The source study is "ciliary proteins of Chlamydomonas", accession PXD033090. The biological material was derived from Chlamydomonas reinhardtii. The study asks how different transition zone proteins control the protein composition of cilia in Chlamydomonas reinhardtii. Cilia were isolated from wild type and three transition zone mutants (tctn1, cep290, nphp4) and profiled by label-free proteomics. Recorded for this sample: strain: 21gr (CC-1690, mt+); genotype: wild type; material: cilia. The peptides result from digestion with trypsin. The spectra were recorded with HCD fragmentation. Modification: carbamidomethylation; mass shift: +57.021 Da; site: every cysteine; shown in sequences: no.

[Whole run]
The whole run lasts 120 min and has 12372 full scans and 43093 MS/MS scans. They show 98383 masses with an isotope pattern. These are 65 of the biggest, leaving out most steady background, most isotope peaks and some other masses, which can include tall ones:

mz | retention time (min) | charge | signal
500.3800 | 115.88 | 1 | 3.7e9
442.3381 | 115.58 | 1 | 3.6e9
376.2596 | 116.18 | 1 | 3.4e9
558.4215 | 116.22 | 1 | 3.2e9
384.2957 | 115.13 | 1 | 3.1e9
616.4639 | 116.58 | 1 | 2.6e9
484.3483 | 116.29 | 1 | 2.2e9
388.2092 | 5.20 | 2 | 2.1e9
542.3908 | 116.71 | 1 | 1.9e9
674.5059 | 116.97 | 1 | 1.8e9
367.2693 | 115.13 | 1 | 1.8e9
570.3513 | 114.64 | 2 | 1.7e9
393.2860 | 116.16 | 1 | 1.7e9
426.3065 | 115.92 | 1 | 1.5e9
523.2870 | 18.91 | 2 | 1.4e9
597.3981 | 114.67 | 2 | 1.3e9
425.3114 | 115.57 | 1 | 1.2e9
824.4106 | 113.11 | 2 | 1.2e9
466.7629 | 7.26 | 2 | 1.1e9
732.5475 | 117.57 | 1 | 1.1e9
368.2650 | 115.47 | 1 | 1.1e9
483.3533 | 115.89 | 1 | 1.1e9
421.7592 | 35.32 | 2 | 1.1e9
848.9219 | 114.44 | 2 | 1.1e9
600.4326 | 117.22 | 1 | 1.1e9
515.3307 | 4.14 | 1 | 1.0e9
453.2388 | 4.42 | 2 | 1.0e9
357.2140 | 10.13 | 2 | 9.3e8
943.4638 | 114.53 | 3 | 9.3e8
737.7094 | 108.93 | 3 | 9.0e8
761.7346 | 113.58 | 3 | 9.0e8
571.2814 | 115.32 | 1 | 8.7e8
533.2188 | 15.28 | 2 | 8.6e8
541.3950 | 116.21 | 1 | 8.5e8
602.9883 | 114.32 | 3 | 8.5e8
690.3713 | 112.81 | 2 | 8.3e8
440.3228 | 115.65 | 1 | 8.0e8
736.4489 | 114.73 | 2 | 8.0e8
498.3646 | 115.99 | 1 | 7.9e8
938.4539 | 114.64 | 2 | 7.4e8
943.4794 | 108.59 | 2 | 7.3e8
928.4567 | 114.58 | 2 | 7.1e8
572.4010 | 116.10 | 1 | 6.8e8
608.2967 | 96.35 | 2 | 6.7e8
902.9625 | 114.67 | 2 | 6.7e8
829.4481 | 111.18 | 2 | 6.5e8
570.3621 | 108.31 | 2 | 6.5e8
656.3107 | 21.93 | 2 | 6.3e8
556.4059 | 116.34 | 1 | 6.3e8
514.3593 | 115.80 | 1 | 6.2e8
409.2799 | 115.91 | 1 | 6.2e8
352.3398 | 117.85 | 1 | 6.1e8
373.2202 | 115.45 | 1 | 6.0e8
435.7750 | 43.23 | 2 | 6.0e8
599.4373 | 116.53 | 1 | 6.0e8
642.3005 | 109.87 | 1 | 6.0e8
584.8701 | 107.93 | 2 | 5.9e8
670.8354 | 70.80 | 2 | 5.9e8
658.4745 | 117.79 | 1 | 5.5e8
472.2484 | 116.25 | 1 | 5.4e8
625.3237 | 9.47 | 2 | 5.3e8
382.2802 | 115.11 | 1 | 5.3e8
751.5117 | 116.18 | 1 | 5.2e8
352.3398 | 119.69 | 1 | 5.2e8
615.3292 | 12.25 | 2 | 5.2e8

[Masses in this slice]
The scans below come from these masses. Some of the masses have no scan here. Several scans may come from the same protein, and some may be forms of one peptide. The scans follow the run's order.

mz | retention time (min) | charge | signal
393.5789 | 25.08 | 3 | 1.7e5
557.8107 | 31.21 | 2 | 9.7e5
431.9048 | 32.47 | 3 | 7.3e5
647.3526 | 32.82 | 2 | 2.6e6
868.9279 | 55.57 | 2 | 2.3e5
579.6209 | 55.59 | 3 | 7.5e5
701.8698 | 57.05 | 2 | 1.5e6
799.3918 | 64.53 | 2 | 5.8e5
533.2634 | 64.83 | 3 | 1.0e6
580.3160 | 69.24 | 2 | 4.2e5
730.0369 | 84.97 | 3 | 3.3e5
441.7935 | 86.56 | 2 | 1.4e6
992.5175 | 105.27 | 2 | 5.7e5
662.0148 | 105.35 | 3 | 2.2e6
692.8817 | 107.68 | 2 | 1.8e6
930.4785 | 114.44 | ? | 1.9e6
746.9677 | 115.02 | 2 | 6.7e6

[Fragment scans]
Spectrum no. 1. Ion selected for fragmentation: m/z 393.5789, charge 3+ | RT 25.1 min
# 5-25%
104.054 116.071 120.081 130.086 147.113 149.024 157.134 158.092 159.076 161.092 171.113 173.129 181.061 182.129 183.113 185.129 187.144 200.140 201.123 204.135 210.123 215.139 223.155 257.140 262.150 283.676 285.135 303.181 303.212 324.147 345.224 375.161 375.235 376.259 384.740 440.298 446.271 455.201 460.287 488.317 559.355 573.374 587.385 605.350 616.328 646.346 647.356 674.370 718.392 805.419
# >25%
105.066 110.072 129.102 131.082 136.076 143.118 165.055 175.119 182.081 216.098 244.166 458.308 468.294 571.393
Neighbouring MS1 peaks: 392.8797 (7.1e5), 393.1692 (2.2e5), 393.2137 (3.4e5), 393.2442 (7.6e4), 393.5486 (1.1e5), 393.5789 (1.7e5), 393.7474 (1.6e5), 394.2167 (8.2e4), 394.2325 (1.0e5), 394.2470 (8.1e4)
Labelled peaks: y1 +R at 175.119, y4 +ATL at 460.287, y5 +I at 573.374, b4 at 468.294, b5 +H at 605.350, b5++ at 303.181, y1-NH3 at 158.092, a4 at 440.298, imm H at 110.072
Candidate sequences: {"RTPLHIATLR selected as M+1": "low"}
Source protein: Uncharacterized protein (CHLRE_04g217908v5, A0A2K3DTD6), if the peptide is right

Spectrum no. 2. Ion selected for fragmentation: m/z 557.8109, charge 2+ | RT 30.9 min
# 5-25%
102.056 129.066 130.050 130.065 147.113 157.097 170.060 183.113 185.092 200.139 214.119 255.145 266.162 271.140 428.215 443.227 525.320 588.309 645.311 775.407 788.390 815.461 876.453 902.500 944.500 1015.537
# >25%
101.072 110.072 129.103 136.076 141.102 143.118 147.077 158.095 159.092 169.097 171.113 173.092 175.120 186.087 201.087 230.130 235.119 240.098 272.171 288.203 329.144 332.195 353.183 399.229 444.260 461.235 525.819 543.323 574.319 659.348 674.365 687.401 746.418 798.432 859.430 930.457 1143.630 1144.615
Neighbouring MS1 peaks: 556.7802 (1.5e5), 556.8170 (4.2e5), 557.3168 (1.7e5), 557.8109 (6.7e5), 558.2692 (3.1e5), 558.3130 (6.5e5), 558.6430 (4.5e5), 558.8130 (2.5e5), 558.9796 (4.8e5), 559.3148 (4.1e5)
Labelled peaks: y1 +K at 147.113, y3 +NA at 332.195, y4 +E at 461.235, y5 +I at 574.319, y6 +L at 687.401, y7 +Q at 815.461, y8 +E at 944.500, y9 +A at 1015.537, b2 +VA at 171.113, b4 +EQ at 428.215, y1-H2O at 129.103, y2-H2O at 200.139, y4-H2O at 443.227, y7-NH3 at 798.432, y7-H2O++ at 399.229, a2 at 143.118, int. AEQ at 329.144, imm Q at 101.072, imm E at 102.056
Candidate sequences: {"VAEQLIENAK": "very high"}
Source protein: Uncharacterized protein (CHLRE_04g217908v5, A0A2K3DTD6)
Likely co-fragmented peptide: WAAEAAAEAAR [z=2] - y1 at 175.120, y6 at 588.309, y7 at 659.348, y8 at 788.390, y9 at 859.430, y10 at 930.457

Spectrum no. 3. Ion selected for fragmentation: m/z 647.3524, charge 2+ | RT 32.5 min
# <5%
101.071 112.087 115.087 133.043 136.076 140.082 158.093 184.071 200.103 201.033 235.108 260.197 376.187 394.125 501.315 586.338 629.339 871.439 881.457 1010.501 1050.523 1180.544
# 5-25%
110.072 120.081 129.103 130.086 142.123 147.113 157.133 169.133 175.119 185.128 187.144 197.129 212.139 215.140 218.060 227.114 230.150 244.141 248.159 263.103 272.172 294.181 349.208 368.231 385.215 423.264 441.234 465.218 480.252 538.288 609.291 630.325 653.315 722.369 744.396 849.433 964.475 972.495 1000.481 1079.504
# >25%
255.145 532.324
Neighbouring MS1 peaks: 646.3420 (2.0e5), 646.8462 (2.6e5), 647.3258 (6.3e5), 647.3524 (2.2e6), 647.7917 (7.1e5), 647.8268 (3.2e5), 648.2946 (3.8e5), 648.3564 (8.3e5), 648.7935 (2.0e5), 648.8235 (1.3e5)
Labelled peaks: y1 +R at 175.119, y4 +VNL at 501.315, y7 +GAD at 744.396, y8 +H at 881.457, y8++ at 441.234, y9 +E at 1010.501, b2 +AL at 185.128, y1-NH3 at 158.093, y3-NH3 at 385.215, a2 at 157.133, imm H at 110.072, imm R-NH3 at 112.087
Candidate sequences: {"ALVEHGADVNLR": "high"}
Source protein: Uncharacterized protein (CHLRE_04g217908v5, A0A2K3DTD6)

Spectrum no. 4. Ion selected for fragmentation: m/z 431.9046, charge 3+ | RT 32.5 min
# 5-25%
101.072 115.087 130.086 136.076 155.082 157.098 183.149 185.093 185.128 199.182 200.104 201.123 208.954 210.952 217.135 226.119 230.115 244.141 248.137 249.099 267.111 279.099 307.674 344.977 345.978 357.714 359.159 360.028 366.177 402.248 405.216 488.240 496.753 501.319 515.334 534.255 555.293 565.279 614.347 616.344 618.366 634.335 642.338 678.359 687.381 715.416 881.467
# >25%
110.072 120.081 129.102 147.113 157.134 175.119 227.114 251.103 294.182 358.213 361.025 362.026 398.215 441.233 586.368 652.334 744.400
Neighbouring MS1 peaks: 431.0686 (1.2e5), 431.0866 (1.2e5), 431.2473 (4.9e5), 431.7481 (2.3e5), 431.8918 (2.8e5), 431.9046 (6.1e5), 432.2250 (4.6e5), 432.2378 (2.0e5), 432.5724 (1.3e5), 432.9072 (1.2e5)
Same neutral mass as scan 3, in a different charge state and at about the same time. The peaks in common include scan 3's b2, y1, y4, y7, y8 and y8++.
Labelled peaks: y1 +R at 175.119, y3 +NL at 402.248, y4 +V at 501.319, y5 +D at 616.344, y6 +A at 687.381, y7 +G at 744.400, y8 +H at 881.467, y8++ at 441.233, y10++ +VE at 555.293, b2 +AL at 185.128, b7 at 678.359, y9-H2O++ at 496.753, a2 at 157.134, int. VEH at 366.177, imm H at 110.072
Candidate sequences: {"ALVEHGADVNLR": "very high"}
Source protein: Uncharacterized protein (CHLRE_04g217908v5, A0A2K3DTD6)

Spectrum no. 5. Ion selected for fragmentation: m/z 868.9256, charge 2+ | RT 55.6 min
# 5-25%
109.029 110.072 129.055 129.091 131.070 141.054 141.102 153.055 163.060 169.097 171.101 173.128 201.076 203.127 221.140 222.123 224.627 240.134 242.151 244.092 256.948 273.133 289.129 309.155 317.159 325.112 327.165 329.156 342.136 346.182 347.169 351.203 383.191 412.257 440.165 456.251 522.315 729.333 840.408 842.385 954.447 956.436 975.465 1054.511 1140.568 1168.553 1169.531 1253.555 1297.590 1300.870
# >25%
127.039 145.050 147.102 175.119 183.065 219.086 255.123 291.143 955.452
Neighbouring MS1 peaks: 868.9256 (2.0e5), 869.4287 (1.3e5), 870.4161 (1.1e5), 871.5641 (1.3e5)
Labelled peaks: y1 +R at 175.119, y4 +PLH at 522.315, y7 +GCT at 840.408, y8 +N(+0.98) at 955.452, y9 +V at 1054.511, y10 +D at 1169.531, y11 +Q at 1297.590, b2 +AP at 169.097, b3 +A at 240.134, b4 +S at 327.165, b10 at 954.447, b3-H2O at 222.123, b4-H2O at 309.155, a2 at 141.102, imm H at 110.072
Candidate sequences: {"APASLQDVN(+0.98)GCTPLHR": "very high"}
Source protein: Uncharacterized protein (CHLRE_04g217908v5, A0A2K3DTD6)

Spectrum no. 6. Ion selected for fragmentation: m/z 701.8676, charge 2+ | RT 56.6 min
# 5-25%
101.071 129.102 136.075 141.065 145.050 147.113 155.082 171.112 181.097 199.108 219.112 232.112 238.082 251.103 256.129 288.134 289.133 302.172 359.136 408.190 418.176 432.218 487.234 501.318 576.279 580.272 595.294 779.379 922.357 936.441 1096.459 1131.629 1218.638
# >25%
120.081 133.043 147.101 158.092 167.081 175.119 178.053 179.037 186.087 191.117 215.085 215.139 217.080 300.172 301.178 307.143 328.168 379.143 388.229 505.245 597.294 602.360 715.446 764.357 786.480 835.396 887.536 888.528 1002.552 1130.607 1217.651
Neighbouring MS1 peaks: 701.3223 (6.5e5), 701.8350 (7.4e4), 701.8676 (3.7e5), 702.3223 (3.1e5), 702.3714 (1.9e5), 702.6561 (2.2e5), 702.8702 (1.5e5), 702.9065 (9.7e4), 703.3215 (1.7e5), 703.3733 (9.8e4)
Labelled peaks: y1 +R at 175.119, y4 +AAA at 388.229, y5 +L at 501.318, y6 +T at 602.360, y7 +L at 715.446, y8 +A at 786.480, y9 +T at 887.536, y10 +D at 1002.552, y11 +Q at 1130.607, y12 +S at 1217.651, b2 +NA at 186.087, y3-NH3 at 300.172, a2 at 158.092, imm Q at 101.071
Candidate sequences: {"NASQDTALTLAAAR": "very high"}
Source protein: Uncharacterized protein (CHLRE_04g217908v5, A0A2K3DTD6)

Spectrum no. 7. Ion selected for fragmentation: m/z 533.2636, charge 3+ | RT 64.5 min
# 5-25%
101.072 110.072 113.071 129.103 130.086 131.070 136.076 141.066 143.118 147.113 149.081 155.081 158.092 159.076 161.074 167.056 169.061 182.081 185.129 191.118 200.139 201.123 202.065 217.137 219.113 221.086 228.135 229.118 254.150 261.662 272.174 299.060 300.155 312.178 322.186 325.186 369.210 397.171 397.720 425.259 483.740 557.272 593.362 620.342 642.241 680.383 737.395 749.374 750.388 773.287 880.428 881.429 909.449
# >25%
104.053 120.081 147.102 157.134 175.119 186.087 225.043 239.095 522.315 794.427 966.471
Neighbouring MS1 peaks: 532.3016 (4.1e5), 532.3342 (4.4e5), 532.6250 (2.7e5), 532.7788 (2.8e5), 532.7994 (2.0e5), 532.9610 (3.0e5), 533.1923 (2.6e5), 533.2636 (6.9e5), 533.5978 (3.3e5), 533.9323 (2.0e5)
Labelled peaks: y1 +R at 175.119, y2 +H at 312.178, y3 +L at 425.259, y4 +P at 522.315, y4++ at 261.662, y5 +A at 593.362, y6 +S at 680.383, y7 +G at 737.395, y7++ at 369.210, y8 +G at 794.427, y8++ at 397.720, y9 +D at 909.449, y10 +G at 966.471, y10++ at 483.740, y11++ +F at 557.272, b2 +AN at 186.087, b2-NH3 at 169.061, b4-NH3 at 397.171, a2 at 158.092, int. SA-H2O at 141.066, int. SA at 159.076, int. AF-CO at 191.118, int. NL-CO at 200.139, int. LD-CO at 201.123, int. AF at 219.113, int. NL at 228.135, int. LD at 229.118, int. LDA at 300.155, imm H at 110.072, imm F at 120.081
Candidate sequences: {"ANLDAFGDGGSAPLHR": "very high"}
Source protein: Uncharacterized protein (CHLRE_04g217908v5, A0A2K3DTD6)

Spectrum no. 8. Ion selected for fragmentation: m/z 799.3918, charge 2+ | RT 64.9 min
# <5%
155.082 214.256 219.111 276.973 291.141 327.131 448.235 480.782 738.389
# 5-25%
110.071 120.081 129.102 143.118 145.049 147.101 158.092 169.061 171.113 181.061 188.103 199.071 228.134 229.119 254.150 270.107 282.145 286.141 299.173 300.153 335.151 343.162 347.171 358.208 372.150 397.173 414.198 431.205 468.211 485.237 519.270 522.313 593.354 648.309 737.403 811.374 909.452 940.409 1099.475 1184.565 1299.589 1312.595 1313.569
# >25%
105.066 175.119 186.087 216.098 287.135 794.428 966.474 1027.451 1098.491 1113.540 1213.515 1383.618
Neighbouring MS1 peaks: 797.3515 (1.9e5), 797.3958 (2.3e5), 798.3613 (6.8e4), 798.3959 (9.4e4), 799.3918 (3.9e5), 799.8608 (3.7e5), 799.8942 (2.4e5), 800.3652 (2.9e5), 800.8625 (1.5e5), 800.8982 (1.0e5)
The same neutral mass as scan 7, at another charge and at about the same time. The peaks in common include that scan's b2, y1, y4, y5, y7, y8, y9 and y10.
Labelled peaks: y1 +R at 175.119, y4 +PLH at 522.313, y5 +A at 593.354, y7 +GS at 737.403, y8 +G at 794.428, y9 +D at 909.452, y10 +G at 966.474, y11 +F at 1113.540, b2 +AN at 186.087, b3 +L at 299.173, b4 +D at 414.198, b5 +A at 485.237, b2-NH3 at 169.061, b3-NH3 at 282.145, b4-NH3 at 397.173, b5-NH3 at 468.211, a2 at 158.092, int. LDA at 300.153, int. NLD at 343.162, imm H at 110.071, imm F at 120.081
Candidate sequences: {"ANLDAFGDGGSAPLHR": "very high"}
Source protein: Uncharacterized protein (CHLRE_04g217908v5, A0A2K3DTD6)
Likely co-fragmented peptide: SQAVDASEYEALCR [z=2] - b2 at 216.098, b3 at 287.135, y2 at 335.151, y3 at 448.235, y4 at 519.270, y5 at 648.309, y6 at 811.374, y8 at 1027.451, y9 at 1098.491, y10 at 1213.515, y12 at 1383.618

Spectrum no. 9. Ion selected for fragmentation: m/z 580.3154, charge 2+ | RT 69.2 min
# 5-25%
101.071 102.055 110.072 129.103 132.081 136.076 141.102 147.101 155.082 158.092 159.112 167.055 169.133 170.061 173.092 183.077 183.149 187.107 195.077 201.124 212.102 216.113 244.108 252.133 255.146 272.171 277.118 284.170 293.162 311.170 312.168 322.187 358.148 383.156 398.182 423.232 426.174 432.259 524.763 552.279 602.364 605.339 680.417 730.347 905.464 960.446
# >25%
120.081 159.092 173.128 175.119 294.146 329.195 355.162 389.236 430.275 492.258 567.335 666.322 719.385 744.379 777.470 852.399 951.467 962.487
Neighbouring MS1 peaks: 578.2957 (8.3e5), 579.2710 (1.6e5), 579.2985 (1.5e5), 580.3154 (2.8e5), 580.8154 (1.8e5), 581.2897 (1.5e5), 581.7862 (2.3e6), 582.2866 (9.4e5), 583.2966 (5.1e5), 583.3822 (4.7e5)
Labelled peaks: y1 +R at 175.119, y4 +AAL at 430.275, y5 +H at 567.335, y5++ at 284.170, y6 +L at 680.417, y7 +P at 777.470, y7++ at 389.236, b4 at 383.156, b7 +PLH at 730.347, y1-NH3 at 158.092, a4 at 355.162, int. LHA at 322.187, imm Q at 101.071, imm H at 110.072
Candidate sequences: {"(-17.03)-QGDVPLHAALR": "moderate"}
Source protein: Uncharacterized protein (CHLRE_04g217908v5, A0A2K3DTD6), if the peptide is right

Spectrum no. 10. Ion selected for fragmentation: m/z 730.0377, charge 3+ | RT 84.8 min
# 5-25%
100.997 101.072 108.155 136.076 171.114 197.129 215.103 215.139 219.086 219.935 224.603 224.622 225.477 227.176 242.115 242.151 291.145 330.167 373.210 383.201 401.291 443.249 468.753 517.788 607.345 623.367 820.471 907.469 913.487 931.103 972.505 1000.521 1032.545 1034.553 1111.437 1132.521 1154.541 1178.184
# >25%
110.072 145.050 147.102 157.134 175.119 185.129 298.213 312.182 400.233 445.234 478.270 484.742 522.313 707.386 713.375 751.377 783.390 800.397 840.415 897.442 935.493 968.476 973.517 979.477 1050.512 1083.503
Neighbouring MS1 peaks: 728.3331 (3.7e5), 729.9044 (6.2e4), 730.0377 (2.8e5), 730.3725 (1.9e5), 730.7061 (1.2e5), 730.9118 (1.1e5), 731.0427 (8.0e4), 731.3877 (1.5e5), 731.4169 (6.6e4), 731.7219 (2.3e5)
Labelled peaks: y1 +R at 175.119, y2 +H at 312.182, y4 +PL at 522.313, y5 +T at 623.367, y6 +C at 783.390, y7 +G at 840.415, y8 +G at 897.442, y9 +A at 968.476, y9++ at 484.742, y10 +D at 1083.503, y11 +A at 1154.541, b2 +AL at 185.129, b5 +VGH at 478.270, b8 +GAT at 707.386, b9 +L at 820.471, b10 +D at 935.493, b11 +V at 1034.553, b11++ at 517.788, y6-H2O++ at 383.201, y21-NH3++ at 1050.512, a2 at 157.134, int. VA at 171.114, int. TL-H2O at 197.129, int. DV at 215.103, int. TL at 215.139, int. TLD at 330.167, imm H at 110.072
Candidate sequences: {"ALVGHGATLDVADAGGCTPLHR": "very high"}
Source protein: Uncharacterized protein (CHLRE_04g217908v5, A0A2K3DTD6)

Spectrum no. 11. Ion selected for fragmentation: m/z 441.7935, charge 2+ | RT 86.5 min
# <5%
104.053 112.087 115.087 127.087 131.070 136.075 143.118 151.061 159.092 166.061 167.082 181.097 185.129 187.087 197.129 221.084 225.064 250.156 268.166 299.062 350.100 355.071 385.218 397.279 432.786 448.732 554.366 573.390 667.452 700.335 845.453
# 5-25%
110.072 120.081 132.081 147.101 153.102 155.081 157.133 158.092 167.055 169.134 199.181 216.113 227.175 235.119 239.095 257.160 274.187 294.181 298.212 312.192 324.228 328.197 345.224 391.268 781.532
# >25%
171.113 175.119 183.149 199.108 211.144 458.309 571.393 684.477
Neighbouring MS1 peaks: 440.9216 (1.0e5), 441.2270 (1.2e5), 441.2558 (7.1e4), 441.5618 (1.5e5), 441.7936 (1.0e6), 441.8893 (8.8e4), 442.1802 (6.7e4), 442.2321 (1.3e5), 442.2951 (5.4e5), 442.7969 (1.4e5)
Labelled peaks: y1 +R at 175.119, y2 +V at 274.187, y3 +A at 345.224, y4 +L at 458.309, y5 +L at 571.393, y6 +L at 684.477, y7 +P at 781.532, y7++ at 391.268, b2 +TP at 199.108, b3 +L at 312.192, y1-NH3 at 158.092, y2-NH3 at 257.160, y3-NH3 at 328.197, y5-NH3 at 554.366, y6-NH3 at 667.452, b2-H2O at 181.097, b3-H2O at 294.181, a2 at 171.113, prec-H2O++ at 432.786, int. LA-CO at 157.133, int. PL-CO at 183.149, int. LA at 185.129, int. LL-CO at 199.181, int. PL at 211.144, int. LL at 227.175, int. LLA at 298.212, int. PLL at 324.228, int. LLAV at 397.279, imm R-NH3 at 112.087
Candidate sequences: {"TPLLLAVR": "very high"}
Source protein: Uncharacterized protein (CHLRE_04g217908v5, A0A2K3DTD6)

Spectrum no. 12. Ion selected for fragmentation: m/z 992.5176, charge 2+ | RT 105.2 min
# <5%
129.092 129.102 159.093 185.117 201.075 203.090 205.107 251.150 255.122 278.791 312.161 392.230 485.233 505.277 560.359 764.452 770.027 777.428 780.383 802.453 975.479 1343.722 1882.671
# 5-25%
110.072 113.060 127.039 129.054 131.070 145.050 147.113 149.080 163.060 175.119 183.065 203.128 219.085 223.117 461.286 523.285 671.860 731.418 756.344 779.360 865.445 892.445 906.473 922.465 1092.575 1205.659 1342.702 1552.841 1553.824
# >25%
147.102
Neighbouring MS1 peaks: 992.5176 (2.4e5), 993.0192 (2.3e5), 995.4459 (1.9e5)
Labelled peaks: y1 +R at 175.119, y8 at 865.445, y9 +G at 922.465, y11 +VA at 1092.575, y12 +L at 1205.659, y13 +H at 1342.702, y13++ at 671.860, y15 +PL at 1552.841, y18++ +AST at 906.473, b8 at 779.360, b9 +L at 892.445, y4-NH3 at 505.277, y10-H2O at 975.479, int. PLHL at 461.286, imm H at 110.072
Candidate sequences: {"GDASTPLHLVAGTGNAAIYR": "high"}
Source protein: Uncharacterized protein (CHLRE_04g217908v5, A0A2K3DTD6)

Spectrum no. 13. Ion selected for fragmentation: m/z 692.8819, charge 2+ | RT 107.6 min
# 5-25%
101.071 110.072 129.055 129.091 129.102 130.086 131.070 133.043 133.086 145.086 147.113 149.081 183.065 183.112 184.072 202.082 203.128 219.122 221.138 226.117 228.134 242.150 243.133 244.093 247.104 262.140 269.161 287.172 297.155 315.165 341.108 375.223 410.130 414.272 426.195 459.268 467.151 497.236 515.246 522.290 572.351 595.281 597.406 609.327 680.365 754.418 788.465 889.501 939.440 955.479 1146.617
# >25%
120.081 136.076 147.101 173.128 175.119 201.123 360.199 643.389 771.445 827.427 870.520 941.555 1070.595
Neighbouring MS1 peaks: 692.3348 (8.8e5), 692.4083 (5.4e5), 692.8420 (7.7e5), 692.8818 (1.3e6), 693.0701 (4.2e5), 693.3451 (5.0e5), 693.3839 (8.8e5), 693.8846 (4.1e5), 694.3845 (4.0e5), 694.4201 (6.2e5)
Labelled peaks: y1 +R at 175.119, y3 +GQ at 360.199, y4 +V at 459.268, y5 +L at 572.351, y6 +A at 643.389, y7 +Q at 771.445, y8 +V at 870.520, y9 +A at 941.555, y10 +E at 1070.595, b3 +GGS at 202.082, b4 +L at 315.165, b6 +EA at 515.246, y7-NH3 at 754.418, b3-H2O at 184.072, b4-H2O at 297.155, b5-H2O at 426.195, b6-H2O at 497.236, a4 at 287.172, imm Q at 101.071
Candidate sequences: {"GGSLEAVQALVGQR": "very high"}
Source protein: Uncharacterized protein (CHLRE_04g217908v5, A0A2K3DTD6)
Likely co-fragmented peptide: SLNNQFASFIDK [z=2] - y1 at 147.113, b2 at 201.123, y2 at 262.140, y3 at 375.223, y4 at 522.290, y5 at 609.327, y6 at 680.365, y7 at 827.427

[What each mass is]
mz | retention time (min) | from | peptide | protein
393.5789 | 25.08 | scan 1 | RTPLHIATLR selected as M+1 (uncertain) | Uncharacterized protein (A0A2K3DTD6), if the peptide is right
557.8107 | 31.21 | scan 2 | VAEQLIENAK | Uncharacterized protein (A0A2K3DTD6)
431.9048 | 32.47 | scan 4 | ALVEHGADVNLR | Uncharacterized protein (A0A2K3DTD6)
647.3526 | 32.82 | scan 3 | ALVEHGADVNLR | Uncharacterized protein (A0A2K3DTD6)
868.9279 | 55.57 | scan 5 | APASLQDVN(+0.98)GCTPLHR | Uncharacterized protein (A0A2K3DTD6)
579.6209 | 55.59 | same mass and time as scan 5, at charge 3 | APASLQDVN(+0.98)GCTPLHR | Uncharacterized protein (A0A2K3DTD6)
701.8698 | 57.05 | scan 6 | NASQDTALTLAAAR | Uncharacterized protein (A0A2K3DTD6)
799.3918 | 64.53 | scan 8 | ANLDAFGDGGSAPLHR | Uncharacterized protein (A0A2K3DTD6)
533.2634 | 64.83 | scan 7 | ANLDAFGDGGSAPLHR | Uncharacterized protein (A0A2K3DTD6)
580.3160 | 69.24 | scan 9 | (-17.03)-QGDVPLHAALR (uncertain) | Uncharacterized protein (A0A2K3DTD6), if the peptide is right
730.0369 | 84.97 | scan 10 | ALVGHGATLDVADAGGCTPLHR | Uncharacterized protein (A0A2K3DTD6)
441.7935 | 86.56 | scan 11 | TPLLLAVR | Uncharacterized protein (A0A2K3DTD6)
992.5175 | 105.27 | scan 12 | GDASTPLHLVAGTGNAAIYR | Uncharacterized protein (A0A2K3DTD6)
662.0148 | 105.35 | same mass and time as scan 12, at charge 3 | GDASTPLHLVAGTGNAAIYR | Uncharacterized protein (A0A2K3DTD6)
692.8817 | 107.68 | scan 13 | GGSLEAVQALVGQR | Uncharacterized protein (A0A2K3DTD6)
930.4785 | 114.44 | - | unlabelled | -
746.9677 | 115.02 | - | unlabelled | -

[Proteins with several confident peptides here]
- Scans 2, 3, 4, 5, 6, 7, 8, 10, 11, 12 and 13: 9 peptides of Uncharacterized protein (CHLRE_04g217908v5, A0A2K3DTD6). These scans cover residues 110-121, 486-499, 818-839, 1201-1210, 1322-1337, 1371-1390, 1450-1457, 1590-1605 and 1611-1624 of its 2782 residues. Scans 1 and 9 may belong here too.